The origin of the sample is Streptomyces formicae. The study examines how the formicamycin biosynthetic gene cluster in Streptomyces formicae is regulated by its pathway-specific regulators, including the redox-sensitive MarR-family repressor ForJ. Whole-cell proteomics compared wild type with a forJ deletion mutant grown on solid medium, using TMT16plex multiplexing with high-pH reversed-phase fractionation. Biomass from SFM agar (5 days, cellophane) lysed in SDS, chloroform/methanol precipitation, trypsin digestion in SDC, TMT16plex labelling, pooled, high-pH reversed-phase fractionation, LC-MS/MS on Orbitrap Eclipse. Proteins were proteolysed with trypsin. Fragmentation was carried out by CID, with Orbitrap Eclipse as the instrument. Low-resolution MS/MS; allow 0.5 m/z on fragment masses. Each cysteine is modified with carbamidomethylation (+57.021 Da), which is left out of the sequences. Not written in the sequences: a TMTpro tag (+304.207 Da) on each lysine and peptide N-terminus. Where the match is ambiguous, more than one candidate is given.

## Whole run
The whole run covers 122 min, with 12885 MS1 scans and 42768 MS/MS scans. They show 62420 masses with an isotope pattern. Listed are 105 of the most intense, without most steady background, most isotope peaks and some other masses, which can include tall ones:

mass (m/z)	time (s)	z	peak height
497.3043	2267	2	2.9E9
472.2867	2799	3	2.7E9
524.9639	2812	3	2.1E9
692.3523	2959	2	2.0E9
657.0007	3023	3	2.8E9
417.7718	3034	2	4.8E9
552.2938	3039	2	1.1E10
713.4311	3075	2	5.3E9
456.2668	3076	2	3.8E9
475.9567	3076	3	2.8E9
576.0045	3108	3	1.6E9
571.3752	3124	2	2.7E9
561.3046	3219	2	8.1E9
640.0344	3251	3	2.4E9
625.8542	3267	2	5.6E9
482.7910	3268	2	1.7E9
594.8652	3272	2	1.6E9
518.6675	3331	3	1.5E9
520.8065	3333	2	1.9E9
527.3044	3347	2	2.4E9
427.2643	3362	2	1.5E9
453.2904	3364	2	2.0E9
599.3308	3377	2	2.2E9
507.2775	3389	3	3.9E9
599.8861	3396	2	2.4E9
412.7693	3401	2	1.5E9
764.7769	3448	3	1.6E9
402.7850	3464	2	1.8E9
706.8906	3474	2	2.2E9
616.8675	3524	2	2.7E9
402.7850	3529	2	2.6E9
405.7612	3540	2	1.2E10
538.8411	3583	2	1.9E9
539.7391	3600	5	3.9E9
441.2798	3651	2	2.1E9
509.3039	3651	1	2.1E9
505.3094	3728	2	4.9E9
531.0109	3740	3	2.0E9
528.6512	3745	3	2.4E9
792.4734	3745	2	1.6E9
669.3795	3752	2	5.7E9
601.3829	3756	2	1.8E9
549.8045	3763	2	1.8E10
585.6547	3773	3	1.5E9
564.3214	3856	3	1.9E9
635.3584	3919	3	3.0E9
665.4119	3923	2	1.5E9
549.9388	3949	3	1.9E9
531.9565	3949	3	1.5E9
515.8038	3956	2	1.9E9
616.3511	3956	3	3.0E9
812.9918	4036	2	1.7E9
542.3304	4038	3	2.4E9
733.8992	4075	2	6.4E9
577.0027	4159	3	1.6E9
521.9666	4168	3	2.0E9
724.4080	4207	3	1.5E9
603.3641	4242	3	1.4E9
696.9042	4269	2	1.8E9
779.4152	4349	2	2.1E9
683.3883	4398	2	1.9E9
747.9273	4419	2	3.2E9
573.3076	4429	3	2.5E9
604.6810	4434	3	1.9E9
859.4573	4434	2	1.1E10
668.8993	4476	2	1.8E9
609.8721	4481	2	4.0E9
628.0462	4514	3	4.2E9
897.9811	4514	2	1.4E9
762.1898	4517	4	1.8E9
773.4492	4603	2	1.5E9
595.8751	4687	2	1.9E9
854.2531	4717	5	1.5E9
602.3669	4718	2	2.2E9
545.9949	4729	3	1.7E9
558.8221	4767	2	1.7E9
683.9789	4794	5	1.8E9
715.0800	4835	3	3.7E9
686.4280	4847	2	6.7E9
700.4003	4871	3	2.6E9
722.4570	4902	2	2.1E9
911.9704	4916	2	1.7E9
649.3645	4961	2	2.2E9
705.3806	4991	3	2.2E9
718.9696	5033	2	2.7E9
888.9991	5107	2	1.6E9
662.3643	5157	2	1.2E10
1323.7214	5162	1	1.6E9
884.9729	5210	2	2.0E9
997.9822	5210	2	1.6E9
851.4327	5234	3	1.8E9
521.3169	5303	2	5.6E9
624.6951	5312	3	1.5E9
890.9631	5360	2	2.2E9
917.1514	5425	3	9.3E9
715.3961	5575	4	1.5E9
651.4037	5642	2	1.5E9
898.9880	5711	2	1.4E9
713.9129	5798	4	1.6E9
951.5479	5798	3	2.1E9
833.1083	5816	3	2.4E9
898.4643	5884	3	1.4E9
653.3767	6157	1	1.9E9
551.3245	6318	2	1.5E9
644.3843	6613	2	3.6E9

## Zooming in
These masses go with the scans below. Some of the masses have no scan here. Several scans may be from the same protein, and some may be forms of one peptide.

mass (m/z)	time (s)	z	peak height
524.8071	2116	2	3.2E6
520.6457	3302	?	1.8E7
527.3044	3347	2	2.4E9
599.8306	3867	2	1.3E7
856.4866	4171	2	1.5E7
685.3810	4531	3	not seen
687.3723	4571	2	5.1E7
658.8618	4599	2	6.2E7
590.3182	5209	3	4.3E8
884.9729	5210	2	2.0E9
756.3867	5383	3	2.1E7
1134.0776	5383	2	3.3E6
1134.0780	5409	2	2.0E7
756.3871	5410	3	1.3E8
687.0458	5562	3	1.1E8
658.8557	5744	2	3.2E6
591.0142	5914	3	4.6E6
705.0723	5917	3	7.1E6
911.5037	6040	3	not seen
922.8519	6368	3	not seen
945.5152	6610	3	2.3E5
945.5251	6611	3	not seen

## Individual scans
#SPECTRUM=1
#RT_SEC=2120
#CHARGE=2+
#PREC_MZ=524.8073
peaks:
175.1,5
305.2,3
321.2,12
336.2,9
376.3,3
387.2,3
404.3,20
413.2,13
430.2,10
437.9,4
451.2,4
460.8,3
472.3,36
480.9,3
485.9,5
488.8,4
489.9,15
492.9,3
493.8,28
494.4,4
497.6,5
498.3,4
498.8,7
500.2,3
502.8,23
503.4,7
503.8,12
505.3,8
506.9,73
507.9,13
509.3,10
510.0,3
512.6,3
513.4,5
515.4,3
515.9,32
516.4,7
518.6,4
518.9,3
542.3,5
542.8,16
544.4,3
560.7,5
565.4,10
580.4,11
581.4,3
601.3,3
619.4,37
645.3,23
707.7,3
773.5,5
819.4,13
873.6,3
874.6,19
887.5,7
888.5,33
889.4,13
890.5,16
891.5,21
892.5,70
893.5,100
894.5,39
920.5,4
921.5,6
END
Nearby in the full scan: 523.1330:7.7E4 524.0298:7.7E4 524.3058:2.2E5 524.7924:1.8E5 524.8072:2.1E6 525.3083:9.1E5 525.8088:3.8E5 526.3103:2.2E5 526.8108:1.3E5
Assignments: 175.1 y1; 430.2 y4; 544.4 y5; 645.3 y6; 404.3 b1; 505.3 b2; 619.4 b3; 773.5 b5; 874.6 b6; 413.2 y4-17; 601.3 b3-18; 376.3 a1; 515.9 p-18(2+)
First choice: VTNPGTR (98%)
Source protein: N5,N10-methylenetetrahydromethanopterin reductase-related protein (KY5_6757, A0A291QK15)

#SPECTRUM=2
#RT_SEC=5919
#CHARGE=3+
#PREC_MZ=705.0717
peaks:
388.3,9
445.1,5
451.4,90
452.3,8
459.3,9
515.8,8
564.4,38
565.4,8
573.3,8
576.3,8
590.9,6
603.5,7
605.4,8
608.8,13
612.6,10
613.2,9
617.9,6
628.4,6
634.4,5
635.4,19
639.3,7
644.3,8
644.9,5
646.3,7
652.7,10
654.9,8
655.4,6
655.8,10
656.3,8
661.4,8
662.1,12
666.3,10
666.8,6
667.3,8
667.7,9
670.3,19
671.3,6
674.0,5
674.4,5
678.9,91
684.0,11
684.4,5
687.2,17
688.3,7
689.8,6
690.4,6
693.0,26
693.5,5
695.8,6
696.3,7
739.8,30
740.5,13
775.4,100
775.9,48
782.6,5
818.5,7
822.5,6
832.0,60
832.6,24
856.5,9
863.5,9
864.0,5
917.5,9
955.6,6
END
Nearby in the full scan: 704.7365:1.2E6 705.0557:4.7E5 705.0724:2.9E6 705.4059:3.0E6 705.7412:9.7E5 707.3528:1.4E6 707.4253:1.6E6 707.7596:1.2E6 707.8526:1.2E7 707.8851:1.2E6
Assignments: 451.4 y1; 564.4 y2; 635.4 y3; 782.6 y4; 818.5 b5; 917.5 b6; 608.8 b9(2+); 666.3 b10(2+); 739.8 b11(2+); 775.4 b12(2+); 832.0 b13(2+); 452.3 y1 iso1; 565.4 y2 iso1
First choice: DADLVVLDADFALK (90%)
Source protein: N-acetylglucosamine-6-phosphate deacetylase (KY5_3681, A0A291QAH9)

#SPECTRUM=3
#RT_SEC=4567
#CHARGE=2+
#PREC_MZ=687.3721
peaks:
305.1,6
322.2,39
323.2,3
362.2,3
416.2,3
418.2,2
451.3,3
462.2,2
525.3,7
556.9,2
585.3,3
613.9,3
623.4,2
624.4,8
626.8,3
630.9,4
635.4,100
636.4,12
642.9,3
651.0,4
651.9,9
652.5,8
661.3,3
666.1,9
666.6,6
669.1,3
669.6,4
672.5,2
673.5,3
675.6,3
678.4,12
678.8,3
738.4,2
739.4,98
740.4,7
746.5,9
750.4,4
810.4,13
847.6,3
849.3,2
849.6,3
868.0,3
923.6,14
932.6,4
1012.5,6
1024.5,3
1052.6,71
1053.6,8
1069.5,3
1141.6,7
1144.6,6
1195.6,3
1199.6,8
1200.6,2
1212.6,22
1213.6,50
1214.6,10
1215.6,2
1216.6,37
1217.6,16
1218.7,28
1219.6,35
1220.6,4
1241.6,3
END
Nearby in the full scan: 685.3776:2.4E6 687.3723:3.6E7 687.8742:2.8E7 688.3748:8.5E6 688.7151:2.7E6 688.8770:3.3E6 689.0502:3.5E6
Assignments: 322.2 y2; 451.3 y3; 635.4 y5; 750.4 y6; 849.6 y7; 1012.5 y8; 362.2 b1; 525.3 b2; 624.4 b3; 739.4 b4; 810.4 b5; 923.6 b6; 1052.6 b7; 1199.6 b8; 305.1 y2-17; 678.4 p-18(2+); 636.4 y5 iso1; 740.4 b4 iso1; 1053.6 b7 iso1; 1200.6 b8 iso1
First choice: GYVDALEFR (99%)
Source protein: DUF4097 domain-containing protein (KY5_2565, A0A291Q7X3)

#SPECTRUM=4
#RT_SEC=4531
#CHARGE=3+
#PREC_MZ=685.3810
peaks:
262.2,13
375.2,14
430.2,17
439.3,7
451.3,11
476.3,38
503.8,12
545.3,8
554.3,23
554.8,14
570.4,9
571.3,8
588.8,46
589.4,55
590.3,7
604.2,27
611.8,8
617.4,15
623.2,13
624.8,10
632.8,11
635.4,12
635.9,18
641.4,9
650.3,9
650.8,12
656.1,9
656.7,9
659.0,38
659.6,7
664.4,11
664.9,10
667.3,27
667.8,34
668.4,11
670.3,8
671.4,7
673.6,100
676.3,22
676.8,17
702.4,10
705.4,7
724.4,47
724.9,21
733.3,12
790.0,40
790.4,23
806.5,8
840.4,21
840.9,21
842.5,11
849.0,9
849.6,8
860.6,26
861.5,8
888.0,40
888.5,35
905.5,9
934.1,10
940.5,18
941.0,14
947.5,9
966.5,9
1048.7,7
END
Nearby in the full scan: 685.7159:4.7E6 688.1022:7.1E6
Assignments: 262.2 y2; 375.2 y3; 476.3 y4; 589.4 y5; 702.4 y6; 860.6 y8; 947.5 y9; 1048.7 y10; 624.8 y12(2+); 705.4 b4; 806.5 b5; 439.3 b6(2+); 554.3 b8(2+); 676.8 b11(2+); 733.3 b12(2+); 790.0 b13(2+); 840.4 b14(2+); 940.5 b16(2+); 545.3 b8-18(2+); 667.8 b11-18(2+); 724.4 b12-18(2+); 888.0 b15-18(2+); 588.8 b9-18(2+) or y11(2+); 590.3 y5 iso1; 861.5 y8 iso1
First choice: EVTATAETSGTLLTLSR (99%)
Source protein: cAMP-binding proteins-catabolite gene activator and regulatory subunit of cAMP-dependent protein kinase (KY5_0683, A0A291Q1T7)

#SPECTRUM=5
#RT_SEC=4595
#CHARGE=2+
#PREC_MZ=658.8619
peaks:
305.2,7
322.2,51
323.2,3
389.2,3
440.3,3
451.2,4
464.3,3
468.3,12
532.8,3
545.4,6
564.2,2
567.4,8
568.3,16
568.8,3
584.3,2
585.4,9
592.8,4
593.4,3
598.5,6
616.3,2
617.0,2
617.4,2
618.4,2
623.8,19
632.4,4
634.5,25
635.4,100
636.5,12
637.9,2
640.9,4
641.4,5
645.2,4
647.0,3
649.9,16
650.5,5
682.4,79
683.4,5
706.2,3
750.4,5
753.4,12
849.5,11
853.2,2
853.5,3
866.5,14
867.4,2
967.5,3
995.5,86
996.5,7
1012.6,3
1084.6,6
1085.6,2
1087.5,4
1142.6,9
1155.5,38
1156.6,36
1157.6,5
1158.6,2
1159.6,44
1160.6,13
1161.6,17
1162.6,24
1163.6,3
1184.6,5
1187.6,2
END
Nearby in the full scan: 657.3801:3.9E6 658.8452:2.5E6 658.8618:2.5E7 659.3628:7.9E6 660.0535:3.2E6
Against scan 3, the neutral mass is about 57.02 Da lighter. Recurring here: that scan's y2, y3, y5, y6 and y7. Moved by the same mass: scan 3's b2 to 468.3 (b1 here), b3 to 567.4 (b2 here), b4 to 682.4 (b3 here), b5 to 753.4 (b4 here), b6 to 866.5 (b5 here).
Assignments: 322.2 y2; 451.2 y3; 635.4 y5; 750.4 y6; 849.5 y7; 468.3 b1; 567.4 b2; 682.4 b3; 753.4 b4; 866.5 b5; 995.5 b6; 1142.6 b7; 305.2 y2-17; 617.4 y5-18; 618.4 y5-17; 440.3 a1; 967.5 a6; 649.9 p-18(2+); 636.5 y5 iso1; 683.4 b3 iso1; 867.4 b5 iso1; 996.5 b6 iso1
First choice: YVDALEFR (99%)
Source protein: DUF4097 domain-containing protein (KY5_2565, A0A291Q7X3)

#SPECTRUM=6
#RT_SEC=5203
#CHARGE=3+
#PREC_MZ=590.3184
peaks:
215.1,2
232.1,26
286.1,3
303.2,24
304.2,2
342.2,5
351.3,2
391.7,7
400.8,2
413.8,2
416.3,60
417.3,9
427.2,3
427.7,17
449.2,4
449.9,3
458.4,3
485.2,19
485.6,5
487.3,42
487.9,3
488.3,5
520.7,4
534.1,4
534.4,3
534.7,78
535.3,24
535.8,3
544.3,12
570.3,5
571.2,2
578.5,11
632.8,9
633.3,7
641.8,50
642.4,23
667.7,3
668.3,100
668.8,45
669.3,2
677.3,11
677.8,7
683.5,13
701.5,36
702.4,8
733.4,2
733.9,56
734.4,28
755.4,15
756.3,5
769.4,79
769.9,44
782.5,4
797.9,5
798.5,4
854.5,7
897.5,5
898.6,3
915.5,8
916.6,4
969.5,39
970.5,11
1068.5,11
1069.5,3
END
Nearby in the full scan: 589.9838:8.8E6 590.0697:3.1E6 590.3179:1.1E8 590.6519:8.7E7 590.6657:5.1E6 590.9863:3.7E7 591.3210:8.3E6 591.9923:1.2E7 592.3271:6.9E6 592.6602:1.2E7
Assignments: 232.1 y2; 303.2 y3; 416.3 y4; 487.3 y5; 701.5 y7; 351.3 y7(2+); 400.8 y8(2+); 915.5 y9; 458.4 y9(2+); 755.4 b4; 854.5 b5; 427.7 b5(2+); 969.5 b6; 485.2 b6(2+); 1068.5 b7; 534.7 b7(2+); 641.8 b9(2+); 677.3 b10(2+); 733.9 b11(2+); 769.4 b12(2+); 797.9 b13(2+); 215.1 y2-17; 286.1 y3-17; 570.3 y6-18; 683.5 y7-18; 782.5 y8-18; 897.5 y9-18; 632.8 b9-18(2+); 668.3 b10-18(2+); 417.3 y4 iso1; 571.2 y6-18 iso1; 702.4 y7 iso1; 756.3 b4 iso1; 898.6 y9-18 iso1; 916.6 y9 iso1; 970.5 b6 iso1; 1069.5 b7 iso1
First choice: GYDDVDVLTAIAGR (99%)
Source protein: cAMP-binding proteins-catabolite gene activator and regulatory subunit of cAMP-dependent protein kinase (KY5_0683, A0A291Q1T7)

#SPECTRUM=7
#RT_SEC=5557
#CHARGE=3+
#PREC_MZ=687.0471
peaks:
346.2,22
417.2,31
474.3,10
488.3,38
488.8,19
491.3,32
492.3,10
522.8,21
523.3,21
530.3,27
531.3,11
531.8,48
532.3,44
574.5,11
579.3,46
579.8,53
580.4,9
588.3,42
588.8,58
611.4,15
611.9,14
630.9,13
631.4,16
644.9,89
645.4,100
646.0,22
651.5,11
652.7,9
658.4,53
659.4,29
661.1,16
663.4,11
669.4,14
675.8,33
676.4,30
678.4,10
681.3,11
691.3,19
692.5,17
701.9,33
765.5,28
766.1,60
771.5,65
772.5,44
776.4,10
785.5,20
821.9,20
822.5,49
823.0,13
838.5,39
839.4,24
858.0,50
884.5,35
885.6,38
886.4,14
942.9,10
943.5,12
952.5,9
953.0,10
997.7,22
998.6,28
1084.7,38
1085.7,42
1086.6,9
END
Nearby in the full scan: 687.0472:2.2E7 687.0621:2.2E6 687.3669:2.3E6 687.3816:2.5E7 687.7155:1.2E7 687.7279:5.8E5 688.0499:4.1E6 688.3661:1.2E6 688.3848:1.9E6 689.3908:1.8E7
Assignments: 346.2 y3; 417.2 y4; 530.3 y5; 658.4 y6; 771.5 y7; 884.5 y8; 997.7 y9; 1084.7 y10; 611.4 y11(2+); 491.3 b2; 691.3 b4; 838.5 b5; 488.3 b6(2+); 531.8 b7(2+); 588.3 b8(2+); 644.9 b9(2+); 765.5 b11(2+); 821.9 b12(2+); 943.5 b15(2+); 663.4 a4; 681.3 p-18(3+); 492.3 b2 iso1; 531.3 y5 iso1; 659.4 y6 iso1; 839.4 b5 iso1
First choice: ADAEFHSLLIQLAGNR (99%)
Source protein: Transcriptional regulator, GntR family (KY5_5952, A0A291QGN5)

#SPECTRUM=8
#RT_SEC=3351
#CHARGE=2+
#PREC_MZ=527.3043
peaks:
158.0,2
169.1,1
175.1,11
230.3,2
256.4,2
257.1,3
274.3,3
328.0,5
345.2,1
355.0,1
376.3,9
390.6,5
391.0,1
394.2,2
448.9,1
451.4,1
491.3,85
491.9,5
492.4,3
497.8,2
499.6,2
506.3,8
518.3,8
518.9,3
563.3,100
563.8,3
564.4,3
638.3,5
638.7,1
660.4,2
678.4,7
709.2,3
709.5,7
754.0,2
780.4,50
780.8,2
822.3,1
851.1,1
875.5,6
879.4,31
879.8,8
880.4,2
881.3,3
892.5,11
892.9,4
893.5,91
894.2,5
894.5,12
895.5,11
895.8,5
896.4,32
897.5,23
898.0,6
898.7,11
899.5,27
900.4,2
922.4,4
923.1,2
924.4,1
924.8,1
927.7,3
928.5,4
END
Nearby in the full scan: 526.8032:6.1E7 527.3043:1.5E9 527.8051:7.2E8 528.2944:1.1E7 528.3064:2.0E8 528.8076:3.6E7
Assignments: 175.1 y1; 345.2 y3; 563.3 y5; 678.4 y6; 376.3 b1; 491.3 b2; 638.3 b3; 709.5 b4; 780.4 b5; 879.4 b6; 257.1 y2-17; 518.3 p-18(2+)
First choice: ADFAAVR (99%)
Source protein: cAMP-binding proteins-catabolite gene activator and regulatory subunit of cAMP-dependent protein kinase (KY5_0683, A0A291Q1T7)

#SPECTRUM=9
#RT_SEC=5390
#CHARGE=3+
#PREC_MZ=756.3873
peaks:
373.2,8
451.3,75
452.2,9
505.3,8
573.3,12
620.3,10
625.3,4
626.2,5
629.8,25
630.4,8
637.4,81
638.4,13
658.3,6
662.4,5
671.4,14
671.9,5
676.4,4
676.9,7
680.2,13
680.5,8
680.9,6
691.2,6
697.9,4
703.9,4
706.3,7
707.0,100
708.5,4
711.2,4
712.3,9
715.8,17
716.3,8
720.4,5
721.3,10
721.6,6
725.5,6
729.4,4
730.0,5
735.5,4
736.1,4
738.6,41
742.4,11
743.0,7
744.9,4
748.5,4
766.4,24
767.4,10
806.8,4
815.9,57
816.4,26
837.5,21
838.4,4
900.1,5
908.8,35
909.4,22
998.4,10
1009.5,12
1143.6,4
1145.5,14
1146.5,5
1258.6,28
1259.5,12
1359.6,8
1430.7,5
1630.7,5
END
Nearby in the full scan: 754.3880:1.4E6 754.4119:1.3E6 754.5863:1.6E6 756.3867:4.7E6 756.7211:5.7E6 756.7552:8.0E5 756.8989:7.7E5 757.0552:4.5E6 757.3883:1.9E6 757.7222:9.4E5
Assignments: 451.3 y1; 637.4 y2; 766.4 y3; 837.5 y4; 1009.5 y6; 505.3 y6(2+); 721.3 y10(2+); 998.4 b7; 1145.5 b8; 573.3 b8(2+); 1258.6 b9; 629.8 b9(2+); 1359.6 b10; 680.2 b10(2+); 1430.7 b11; 715.8 b11(2+); 1630.7 b13; 815.9 b13(2+); 909.4 b14(2+); 620.3 y2-17; 748.5 y3-18; 671.4 b10-18(2+); 707.0 b11-18(2+); 742.4 b12-18(2+); 638.4 y2 iso1; 767.4 y3 iso1; 838.4 y4 iso1; 1146.5 b8 iso1; 1259.5 b9 iso1
First choice: FDSDGDGFITAAEWK (99%)
Source protein: Putative calcium-binding protein (KY5_5614c, A0A291QGA5)

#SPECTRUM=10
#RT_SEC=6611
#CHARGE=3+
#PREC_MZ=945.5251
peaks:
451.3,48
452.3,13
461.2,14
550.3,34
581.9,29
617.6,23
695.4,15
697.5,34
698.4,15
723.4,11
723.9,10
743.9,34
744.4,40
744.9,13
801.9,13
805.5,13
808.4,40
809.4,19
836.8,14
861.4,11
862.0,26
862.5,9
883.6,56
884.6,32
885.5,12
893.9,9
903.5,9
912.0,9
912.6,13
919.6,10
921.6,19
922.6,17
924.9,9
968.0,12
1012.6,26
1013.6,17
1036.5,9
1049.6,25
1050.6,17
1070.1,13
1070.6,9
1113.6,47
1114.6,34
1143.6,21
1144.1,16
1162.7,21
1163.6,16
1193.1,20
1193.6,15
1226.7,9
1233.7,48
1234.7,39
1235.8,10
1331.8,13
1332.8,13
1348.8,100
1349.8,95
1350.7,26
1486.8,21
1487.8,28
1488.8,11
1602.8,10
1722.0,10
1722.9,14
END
Assignments: 451.3 y1; 550.3 y2; 1486.8 y9; 744.4 y9(2+); 801.9 y10(2+); 836.8 y11(2+); 893.9 y12(2+); 1070.6 y15(2+); 1144.1 y16(2+); 695.4 b4; 808.4 b5; 921.6 b6; 1049.6 b7; 1162.7 b8; 581.9 b8(2+); 1233.7 b9; 617.6 b9(2+); 1348.8 b10; 1143.6 b17(2+); 1193.1 b18(2+); 903.5 b6-18; 452.3 y1 iso1; 809.4 b5 iso1; 1050.6 b7 iso1; 1163.6 b8 iso1; 1234.7 b9 iso1; 1349.8 b10 iso1
First choice: ADGFILQLADLYLTEWMVK (99%)
Source protein: a variant or close relative of N5,N10-methylenetetrahydromethanopterin reductase-related protein (KY5_6757, A0A291QK15)

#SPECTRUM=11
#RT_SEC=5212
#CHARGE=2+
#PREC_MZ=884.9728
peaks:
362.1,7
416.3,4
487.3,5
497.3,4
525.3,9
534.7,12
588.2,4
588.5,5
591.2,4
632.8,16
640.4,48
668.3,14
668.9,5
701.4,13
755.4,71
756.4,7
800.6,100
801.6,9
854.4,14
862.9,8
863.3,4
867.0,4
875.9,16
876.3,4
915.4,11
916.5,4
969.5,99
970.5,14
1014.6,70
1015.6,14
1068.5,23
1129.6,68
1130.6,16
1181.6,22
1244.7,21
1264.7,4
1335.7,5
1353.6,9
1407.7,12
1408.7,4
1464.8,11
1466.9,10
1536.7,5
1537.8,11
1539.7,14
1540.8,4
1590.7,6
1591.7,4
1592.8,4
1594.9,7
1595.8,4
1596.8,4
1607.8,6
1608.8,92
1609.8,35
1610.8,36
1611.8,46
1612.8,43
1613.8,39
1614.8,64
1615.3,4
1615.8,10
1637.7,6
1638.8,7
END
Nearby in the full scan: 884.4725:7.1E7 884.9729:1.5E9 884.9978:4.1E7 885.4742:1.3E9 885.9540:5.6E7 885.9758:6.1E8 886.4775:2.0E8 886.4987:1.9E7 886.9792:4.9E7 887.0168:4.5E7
The same neutral mass as scan 6, in a different charge state and at about the same time. Shared peaks include that scan's b4, b5, b6, b7, y4, y5, y7 and y9.
Assignments: 416.3 y4; 487.3 y5; 588.5 y6; 701.4 y7; 800.6 y8; 915.4 y9; 1014.6 y10; 1129.6 y11; 1244.7 y12; 1407.7 y13; 525.3 b2; 640.4 b3; 755.4 b4; 854.4 b5; 969.5 b6; 1068.5 b7; 1181.6 b8; 1353.6 b10; 1466.9 b11; 1537.8 b12; 1594.9 b13; 1264.7 b9-18; 1335.7 b10-18; 497.3 a2; 875.9 p-18(2+); 756.4 b4 iso1; 801.6 y8 iso1; 916.5 y9 iso1; 970.5 b6 iso1; 1015.6 y10 iso1; 1130.6 y11 iso1; 1408.7 y13 iso1; 1595.8 b13 iso1
First choice: GYDDVDVLTAIAGR (99%)
Source protein: cAMP-binding proteins-catabolite gene activator and regulatory subunit of cAMP-dependent protein kinase (KY5_0683, A0A291Q1T7)

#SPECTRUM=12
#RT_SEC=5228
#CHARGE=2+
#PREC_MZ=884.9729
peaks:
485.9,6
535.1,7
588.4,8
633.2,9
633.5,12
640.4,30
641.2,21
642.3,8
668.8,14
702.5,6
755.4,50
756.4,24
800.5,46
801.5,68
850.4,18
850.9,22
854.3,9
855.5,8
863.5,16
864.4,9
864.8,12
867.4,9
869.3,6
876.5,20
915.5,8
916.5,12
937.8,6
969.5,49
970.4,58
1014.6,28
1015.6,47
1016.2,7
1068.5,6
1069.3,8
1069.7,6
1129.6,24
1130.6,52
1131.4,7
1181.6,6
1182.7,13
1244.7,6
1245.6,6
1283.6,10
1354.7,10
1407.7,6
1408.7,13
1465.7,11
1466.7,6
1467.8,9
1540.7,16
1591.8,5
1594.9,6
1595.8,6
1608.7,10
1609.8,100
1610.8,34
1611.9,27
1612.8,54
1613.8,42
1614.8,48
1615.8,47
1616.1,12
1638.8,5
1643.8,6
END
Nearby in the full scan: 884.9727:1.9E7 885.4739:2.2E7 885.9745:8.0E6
Same precursor as scan 11 and at about the same time. Shared peaks include scan 11's b13, y6, y8, y9, y10, y11, y12 and y13.
Assignments: 588.4 y6; 800.5 y8; 915.5 y9; 1014.6 y10; 1129.6 y11; 1244.7 y12; 1407.7 y13; 640.4 b3; 755.4 b4; 854.3 b5; 969.5 b6; 1068.5 b7; 1181.6 b8; 1594.9 b13; 756.4 b4 iso1; 1595.8 b13 iso1
First choice: GYDDVDVLTAIAGR (99%)
Source protein: cAMP-binding proteins-catabolite gene activator and regulatory subunit of cAMP-dependent protein kinase (KY5_0683, A0A291Q1T7)

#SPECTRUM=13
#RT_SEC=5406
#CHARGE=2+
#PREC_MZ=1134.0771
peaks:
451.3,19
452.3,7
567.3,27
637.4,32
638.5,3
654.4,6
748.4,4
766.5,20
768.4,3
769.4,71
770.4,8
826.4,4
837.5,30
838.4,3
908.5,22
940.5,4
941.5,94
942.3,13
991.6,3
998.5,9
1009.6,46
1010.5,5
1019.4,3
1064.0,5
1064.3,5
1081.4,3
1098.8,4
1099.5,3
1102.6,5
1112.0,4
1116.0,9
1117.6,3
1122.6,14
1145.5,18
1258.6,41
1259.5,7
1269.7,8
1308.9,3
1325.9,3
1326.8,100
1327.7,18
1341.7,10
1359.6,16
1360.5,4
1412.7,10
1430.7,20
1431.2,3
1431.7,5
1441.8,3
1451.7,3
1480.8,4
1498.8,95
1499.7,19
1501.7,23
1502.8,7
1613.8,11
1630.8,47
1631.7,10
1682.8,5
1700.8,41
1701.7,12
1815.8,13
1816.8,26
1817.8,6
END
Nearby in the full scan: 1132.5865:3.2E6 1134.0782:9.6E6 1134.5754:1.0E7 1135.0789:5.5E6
The same neutral mass as scan 9, at another charge and at about the same time. Recurring here: scan 9's b10, b11, b13, y1, y2, y3, y4 and y6.
Assignments: 451.3 y1; 637.4 y2; 766.5 y3; 837.5 y4; 908.5 y5; 1009.6 y6; 1122.6 y7; 1269.7 y8; 1326.8 y9; 1441.8 y10; 1498.8 y11; 1613.8 y12; 1700.8 y13; 1815.8 y14; 452.3 b1; 567.3 b2; 654.4 b3; 769.4 b4; 826.4 b5; 941.5 b6; 998.5 b7; 1145.5 b8; 1258.6 b9; 1359.6 b10; 1430.7 b11; 1501.7 b12; 1630.8 b13; 1816.8 b14; 748.4 y3-18; 991.6 y6-18; 1480.8 y11-18; 1682.8 y13-18; 1341.7 b10-18; 1412.7 b11-18; 1117.6 a8; 638.5 y2 iso1; 770.4 b4 iso1; 838.4 y4 iso1; 942.3 b6 iso1; 1010.5 y6 iso1; 1259.5 b9 iso1; 1327.7 y9 iso1; 1360.5 b10 iso1; 1499.7 y11 iso1; 1502.8 b12 iso1; 1631.7 b13 iso1; 1701.7 y13 iso1; 1817.8 b14 iso1
First choice: FDSDGDGFITAAEWK (99%)
Source protein: Putative calcium-binding protein (KY5_5614c, A0A291QGA5)

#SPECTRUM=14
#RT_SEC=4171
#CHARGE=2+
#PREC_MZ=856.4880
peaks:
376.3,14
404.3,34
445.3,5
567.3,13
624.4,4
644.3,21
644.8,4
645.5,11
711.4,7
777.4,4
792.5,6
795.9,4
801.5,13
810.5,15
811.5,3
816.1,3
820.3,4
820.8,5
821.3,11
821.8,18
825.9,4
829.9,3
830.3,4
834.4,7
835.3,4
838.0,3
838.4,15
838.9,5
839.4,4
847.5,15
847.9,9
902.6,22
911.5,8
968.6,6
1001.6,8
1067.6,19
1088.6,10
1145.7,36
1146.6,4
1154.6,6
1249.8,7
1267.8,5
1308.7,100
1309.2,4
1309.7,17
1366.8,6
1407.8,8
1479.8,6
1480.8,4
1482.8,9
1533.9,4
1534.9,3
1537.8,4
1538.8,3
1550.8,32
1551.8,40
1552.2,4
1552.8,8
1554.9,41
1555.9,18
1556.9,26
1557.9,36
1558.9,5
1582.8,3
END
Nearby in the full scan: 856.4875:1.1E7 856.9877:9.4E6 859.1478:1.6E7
Assignments: 445.3 y4; 801.5 y8; 902.6 y9; 1001.6 y10; 1088.6 y11; 1145.7 y12; 1308.7 y13; 404.3 b1; 567.3 b2; 624.4 b3; 711.4 b4; 810.5 b5; 911.5 b6; 968.6 b7; 1067.6 b8; 1154.6 b9; 1267.8 b10; 1366.8 b11; 1480.8 b12; 1537.8 b13; 792.5 b5-18; 1249.8 b10-18; 376.3 a1; 847.5 p-18(2+); 811.5 b5 iso1; 1146.6 y12 iso1; 1538.8 b13 iso1
First choice: VYGSVTGVSIVNGR (99%)
Source protein: DUF4097 domain-containing protein (KY5_2565, A0A291Q7X3)

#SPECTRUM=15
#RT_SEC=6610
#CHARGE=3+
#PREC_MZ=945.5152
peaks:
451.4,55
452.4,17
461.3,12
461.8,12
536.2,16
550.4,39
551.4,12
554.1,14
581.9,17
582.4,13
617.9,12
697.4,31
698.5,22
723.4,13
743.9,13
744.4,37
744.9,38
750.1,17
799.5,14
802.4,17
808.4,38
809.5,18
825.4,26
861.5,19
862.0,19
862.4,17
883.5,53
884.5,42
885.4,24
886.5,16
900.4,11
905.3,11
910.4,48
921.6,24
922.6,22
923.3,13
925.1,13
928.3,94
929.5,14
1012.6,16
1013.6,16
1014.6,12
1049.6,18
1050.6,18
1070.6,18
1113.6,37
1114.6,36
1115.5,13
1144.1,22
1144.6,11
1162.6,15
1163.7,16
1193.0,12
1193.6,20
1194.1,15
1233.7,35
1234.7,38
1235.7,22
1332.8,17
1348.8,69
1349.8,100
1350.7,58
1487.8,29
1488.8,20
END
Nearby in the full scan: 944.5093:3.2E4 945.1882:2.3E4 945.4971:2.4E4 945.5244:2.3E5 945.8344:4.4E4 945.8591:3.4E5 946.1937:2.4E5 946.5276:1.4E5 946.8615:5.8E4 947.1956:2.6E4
Assignments: 451.4 y1; 550.4 y2; 697.4 y3; 883.5 y4; 1012.6 y5; 1113.6 y6; 744.4 y9(2+); 1070.6 y15(2+); 1144.1 y16(2+); 808.4 b5; 921.6 b6; 1049.6 b7; 1162.6 b8; 1233.7 b9; 1348.8 b10; 723.4 b11(2+); 861.5 b13(2+); 452.4 y1 iso1; 551.4 y2 iso1; 809.5 b5 iso1
First choice: ADGFILQLADPYLTEWM[Oxidation]VK (99%)
Source protein: N5,N10-methylenetetrahydromethanopterin reductase-related protein (KY5_6757, A0A291QK15)

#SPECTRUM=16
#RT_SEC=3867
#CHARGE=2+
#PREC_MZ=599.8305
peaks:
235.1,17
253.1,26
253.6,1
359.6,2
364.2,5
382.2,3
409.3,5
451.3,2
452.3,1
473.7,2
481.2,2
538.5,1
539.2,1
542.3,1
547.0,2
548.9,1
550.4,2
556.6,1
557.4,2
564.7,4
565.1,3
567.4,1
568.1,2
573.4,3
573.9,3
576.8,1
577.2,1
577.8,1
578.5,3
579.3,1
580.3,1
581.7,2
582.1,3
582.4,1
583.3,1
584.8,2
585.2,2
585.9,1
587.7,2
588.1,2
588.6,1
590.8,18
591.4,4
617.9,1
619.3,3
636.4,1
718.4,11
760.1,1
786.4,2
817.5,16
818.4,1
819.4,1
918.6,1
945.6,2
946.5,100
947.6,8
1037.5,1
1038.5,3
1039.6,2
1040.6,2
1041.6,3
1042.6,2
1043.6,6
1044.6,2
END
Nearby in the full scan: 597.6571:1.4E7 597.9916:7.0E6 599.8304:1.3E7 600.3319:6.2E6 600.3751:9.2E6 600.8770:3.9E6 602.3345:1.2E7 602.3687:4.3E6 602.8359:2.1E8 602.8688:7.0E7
Assignments: 253.1 y2; 382.2 y3; 619.3 b3; 718.4 b4; 817.5 b5; 946.5 b6; 1043.6 b7; 235.1 y2-18; 364.2 y3-18; 591.4 a3; 590.8 p-18(2+); 818.4 b5 iso1; 947.6 b6 iso1; 1044.6 b7 iso1
First choice: GAWVVEPH (95%)
Source protein: N-acetylglucosamine-6-phosphate deacetylase (KY5_3681, A0A291QAH9)

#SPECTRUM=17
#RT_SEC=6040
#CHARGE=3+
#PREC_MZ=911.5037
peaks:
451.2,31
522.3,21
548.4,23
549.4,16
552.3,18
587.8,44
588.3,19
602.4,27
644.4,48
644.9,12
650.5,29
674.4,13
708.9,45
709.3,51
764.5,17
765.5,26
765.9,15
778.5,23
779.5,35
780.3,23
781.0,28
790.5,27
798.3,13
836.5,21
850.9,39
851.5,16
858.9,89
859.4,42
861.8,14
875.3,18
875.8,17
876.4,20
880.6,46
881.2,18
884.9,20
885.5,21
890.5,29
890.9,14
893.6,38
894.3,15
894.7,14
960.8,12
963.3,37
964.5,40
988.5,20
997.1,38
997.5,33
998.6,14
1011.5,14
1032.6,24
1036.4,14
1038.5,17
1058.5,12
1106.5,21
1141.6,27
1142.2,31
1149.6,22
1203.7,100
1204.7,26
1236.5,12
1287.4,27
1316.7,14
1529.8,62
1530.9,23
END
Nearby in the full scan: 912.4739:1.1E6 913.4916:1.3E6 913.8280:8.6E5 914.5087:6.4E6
Assignments: 451.2 y1; 522.3 y2; 650.5 y3; 778.5 y4; 964.5 y5; 1203.7 y8; 602.4 y8(2+); 1316.7 y9; 1058.5 y16(2+); 988.5 b6; 587.8 b8(2+); 644.4 b9(2+); 709.3 b10(2+); 1529.8 b11; 765.5 b11(2+); 885.5 b14(2+); 1141.6 b18(2+); 1106.5 y7 or b17(2+); 1204.7 y8 iso1; 1530.9 b11 iso1
First choice: GQQWALDALELPAAWQQAK (99%)
Source protein: Alkaline serine protease, subtilase family (KY5_7716c, A0A291QMM1)

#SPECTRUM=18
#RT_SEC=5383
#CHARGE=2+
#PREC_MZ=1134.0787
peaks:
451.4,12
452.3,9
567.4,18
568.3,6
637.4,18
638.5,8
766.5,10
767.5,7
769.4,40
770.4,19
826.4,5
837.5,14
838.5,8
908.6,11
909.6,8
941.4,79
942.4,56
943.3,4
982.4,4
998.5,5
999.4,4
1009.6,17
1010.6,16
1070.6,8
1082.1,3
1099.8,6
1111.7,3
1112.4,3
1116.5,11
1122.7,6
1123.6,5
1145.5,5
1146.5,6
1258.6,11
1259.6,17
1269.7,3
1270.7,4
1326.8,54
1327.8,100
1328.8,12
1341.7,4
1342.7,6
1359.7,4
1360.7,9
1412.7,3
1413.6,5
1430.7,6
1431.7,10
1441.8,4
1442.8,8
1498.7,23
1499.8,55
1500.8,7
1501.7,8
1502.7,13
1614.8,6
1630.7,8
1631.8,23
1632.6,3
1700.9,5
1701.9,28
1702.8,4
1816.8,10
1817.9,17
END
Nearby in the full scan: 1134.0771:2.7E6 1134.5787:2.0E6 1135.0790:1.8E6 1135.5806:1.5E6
The same neutral mass as scan 9, in a different charge state and at about the same time. Shared peaks include scan 9's b10, b11, b13, y1, y2, y3, y4 and y6.
Assignments: 451.4 y1; 637.4 y2; 766.5 y3; 837.5 y4; 908.6 y5; 1009.6 y6; 1122.7 y7; 1269.7 y8; 1326.8 y9; 1441.8 y10; 1498.7 y11; 1700.9 y13; 452.3 b1; 567.4 b2; 769.4 b4; 826.4 b5; 941.4 b6; 998.5 b7; 1145.5 b8; 1258.6 b9; 1359.7 b10; 1430.7 b11; 1501.7 b12; 1630.7 b13; 1816.8 b14; 1341.7 b10-18; 1412.7 b11-18; 568.3 b2 iso1; 638.5 y2 iso1; 770.4 b4 iso1; 838.5 y4 iso1; 942.4 b6 iso1; 999.4 b7 iso1; 1123.6 y7 iso1
First choice: FDSDGDGFITAAEWK (99%)
Source protein: Putative calcium-binding protein (KY5_5614c, A0A291QGA5)

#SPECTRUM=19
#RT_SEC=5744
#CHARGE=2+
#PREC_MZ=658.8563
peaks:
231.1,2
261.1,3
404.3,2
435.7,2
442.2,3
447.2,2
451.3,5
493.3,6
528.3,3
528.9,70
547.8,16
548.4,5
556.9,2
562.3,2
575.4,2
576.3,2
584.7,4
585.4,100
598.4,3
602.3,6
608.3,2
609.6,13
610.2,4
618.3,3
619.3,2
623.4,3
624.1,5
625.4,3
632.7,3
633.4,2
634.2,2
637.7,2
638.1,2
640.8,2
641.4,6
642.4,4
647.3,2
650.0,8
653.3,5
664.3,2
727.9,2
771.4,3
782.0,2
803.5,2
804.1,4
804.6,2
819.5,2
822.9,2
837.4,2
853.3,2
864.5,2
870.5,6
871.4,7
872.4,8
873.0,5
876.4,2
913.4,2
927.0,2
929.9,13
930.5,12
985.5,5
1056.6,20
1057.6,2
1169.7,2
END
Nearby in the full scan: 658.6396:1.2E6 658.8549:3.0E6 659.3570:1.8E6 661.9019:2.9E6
Assignments: 261.1 y2; 404.3 b1; 771.4 b4; 870.5 b5; 985.5 b6; 1056.6 b7; 1169.7 b8; 528.3 y5-18; 650.0 p-18(2+); 1057.6 b7 iso1
First choice: VFGYVDALE (90%)
Source protein: DUF4097 domain-containing protein (KY5_2565, A0A291Q7X3)

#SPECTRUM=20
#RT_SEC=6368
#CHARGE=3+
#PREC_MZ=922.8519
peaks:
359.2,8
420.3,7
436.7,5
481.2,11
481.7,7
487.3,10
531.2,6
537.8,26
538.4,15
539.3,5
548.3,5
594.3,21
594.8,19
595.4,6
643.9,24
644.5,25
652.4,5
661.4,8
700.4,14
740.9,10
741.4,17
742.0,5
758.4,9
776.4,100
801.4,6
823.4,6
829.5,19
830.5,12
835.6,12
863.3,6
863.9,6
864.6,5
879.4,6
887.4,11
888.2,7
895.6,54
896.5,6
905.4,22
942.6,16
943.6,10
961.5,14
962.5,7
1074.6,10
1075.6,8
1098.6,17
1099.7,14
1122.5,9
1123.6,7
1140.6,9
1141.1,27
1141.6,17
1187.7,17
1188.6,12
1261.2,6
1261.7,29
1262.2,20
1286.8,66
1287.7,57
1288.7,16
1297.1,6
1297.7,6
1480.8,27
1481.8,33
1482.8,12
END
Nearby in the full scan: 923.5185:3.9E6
Assignments: 359.2 y3; 487.3 y4; 700.4 y6; 829.5 y7; 942.6 y8; 1098.6 y10; 1480.8 y14; 961.5 b6; 1074.6 b7; 537.8 b7(2+); 1187.7 b8; 594.3 b8(2+); 1286.8 b9; 643.9 b9(2+); 863.3 b14(2+); 1141.1 b19(2+); 1261.7 b21(2+); 801.4 b4-18; 776.4 b12-18(2+); 740.9 y14(2+) or b11-18(2+); 830.5 y7 iso1; 943.6 y8 iso1; 962.5 b6 iso1; 1075.6 b7 iso1; 1188.6 b8 iso1; 1287.7 b9 iso1
First choice: TYYSAAILVPDAVGVLENVQIAR (99%)
Source protein: cAMP-binding proteins-catabolite gene activator and regulatory subunit of cAMP-dependent protein kinase (KY5_0683, A0A291Q1T7)

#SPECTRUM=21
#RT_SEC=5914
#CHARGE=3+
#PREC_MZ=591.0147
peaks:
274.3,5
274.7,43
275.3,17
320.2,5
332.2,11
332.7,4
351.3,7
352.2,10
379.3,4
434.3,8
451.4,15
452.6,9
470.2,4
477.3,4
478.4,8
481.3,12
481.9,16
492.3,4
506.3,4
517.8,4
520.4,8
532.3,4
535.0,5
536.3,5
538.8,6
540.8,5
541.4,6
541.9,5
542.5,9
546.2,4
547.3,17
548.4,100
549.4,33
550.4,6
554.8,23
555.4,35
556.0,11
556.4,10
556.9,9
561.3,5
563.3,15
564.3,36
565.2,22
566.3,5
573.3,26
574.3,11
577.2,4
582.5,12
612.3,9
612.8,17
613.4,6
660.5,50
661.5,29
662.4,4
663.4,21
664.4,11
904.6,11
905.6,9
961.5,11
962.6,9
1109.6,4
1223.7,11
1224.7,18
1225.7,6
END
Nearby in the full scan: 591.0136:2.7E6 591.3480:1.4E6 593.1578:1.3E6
Assignments: 451.4 y1; 548.4 y2; 274.7 y2(2+); 663.4 y3; 332.2 y3(2+); 1224.7 y8; 547.3 b2; 660.5 b3; 904.6 b5; 961.5 b6; 481.3 b6(2+); 554.8 b7(2+); 1223.7 b8; 612.3 b8(2+); 434.3 y5(2+) or y1-17; 549.4 y2 iso1; 664.4 y3 iso1; 1225.7 y8 iso1
First choice: LELPFGFDPK (99%)
Source protein: ATPase component NikO of energizing module of nickel ECF transporter (KY5_3362c, A0A291Q9A6)

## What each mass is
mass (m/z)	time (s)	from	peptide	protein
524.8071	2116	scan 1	VTNPGTR	N5,N10-methylenetetrahydromethanopterin reductase-related protein (A0A291QK15)
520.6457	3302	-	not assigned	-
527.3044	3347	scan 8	ADFAAVR	cAMP-binding proteins-catabolite gene activator and regulatory subunit of cAMP-dependent protein kinase (A0A291Q1T7)
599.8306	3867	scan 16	GAWVVEPH	N-acetylglucosamine-6-phosphate deacetylase (A0A291QAH9)
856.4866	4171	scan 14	VYGSVTGVSIVNGR	DUF4097 domain-containing protein (A0A291Q7X3)
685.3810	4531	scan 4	EVTATAETSGTLLTLSR	cAMP-binding proteins-catabolite gene activator and regulatory subunit of cAMP-dependent protein kinase (A0A291Q1T7)
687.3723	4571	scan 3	GYVDALEFR	DUF4097 domain-containing protein (A0A291Q7X3)
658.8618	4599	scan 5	YVDALEFR	DUF4097 domain-containing protein (A0A291Q7X3)
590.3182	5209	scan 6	GYDDVDVLTAIAGR	cAMP-binding proteins-catabolite gene activator and regulatory subunit of cAMP-dependent protein kinase (A0A291Q1T7)
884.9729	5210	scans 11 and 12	GYDDVDVLTAIAGR	cAMP-binding proteins-catabolite gene activator and regulatory subunit of cAMP-dependent protein kinase (A0A291Q1T7)
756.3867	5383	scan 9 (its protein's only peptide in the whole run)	FDSDGDGFITAAEWK	Putative calcium-binding protein (A0A291QGA5) (rests on one peptide)
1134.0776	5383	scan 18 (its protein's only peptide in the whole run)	FDSDGDGFITAAEWK	Putative calcium-binding protein (A0A291QGA5) (rests on one peptide)
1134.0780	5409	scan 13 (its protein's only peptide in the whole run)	FDSDGDGFITAAEWK	Putative calcium-binding protein (A0A291QGA5) (rests on one peptide)
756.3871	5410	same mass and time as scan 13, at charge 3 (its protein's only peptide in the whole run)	FDSDGDGFITAAEWK	Putative calcium-binding protein (A0A291QGA5) (rests on one peptide)
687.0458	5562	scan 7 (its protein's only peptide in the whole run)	ADAEFHSLLIQLAGNR	Transcriptional regulator, GntR family (A0A291QGN5) (rests on one peptide)
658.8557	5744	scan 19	VFGYVDALE	DUF4097 domain-containing protein (A0A291Q7X3)
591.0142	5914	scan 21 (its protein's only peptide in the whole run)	LELPFGFDPK	ATPase component NikO of energizing module of nickel ECF transporter (A0A291Q9A6) (rests on one peptide)
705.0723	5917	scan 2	DADLVVLDADFALK	N-acetylglucosamine-6-phosphate deacetylase (A0A291QAH9)
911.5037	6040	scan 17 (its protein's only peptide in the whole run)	GQQWALDALELPAAWQQAK	Alkaline serine protease, subtilase family (A0A291QMM1) (rests on one peptide)
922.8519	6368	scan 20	TYYSAAILVPDAVGVLENVQIAR	cAMP-binding proteins-catabolite gene activator and regulatory subunit of cAMP-dependent protein kinase (A0A291Q1T7)
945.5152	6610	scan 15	ADGFILQLADPYLTEWM[Oxidation]VK	N5,N10-methylenetetrahydromethanopterin reductase-related protein (A0A291QK15)
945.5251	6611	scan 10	ADGFILQLADLYLTEWMVK	a variant or close relative of N5,N10-methylenetetrahydromethanopterin reductase-related protein (A0A291QK15)

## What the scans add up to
- Scans 1, 10 and 15: 3 peptides of N5,N10-methylenetetrahydromethanopterin reductase-related protein (KY5_6757, A0A291QK15) or of its close relatives.
- Scans 2 and 16: 2 peptides of N-acetylglucosamine-6-phosphate deacetylase (KY5_3681, A0A291QAH9). These scans cover residues 353-366 and 372-379 of its 379 residues.
- Scans 3, 5, 14 and 19: 4 peptides of DUF4097 domain-containing protein (KY5_2565, A0A291Q7X3). These scans cover residues 93-106 and 144-154 of its 257 residues.
- Scans 4, 6, 8, 11, 12 and 20: 4 peptides of cAMP-binding proteins-catabolite gene activator and regulatory subunit of cAMP-dependent protein kinase (KY5_0683, A0A291Q1T7). These scans cover residues 98-111, 177-200 and 445-467 of its 470 residues.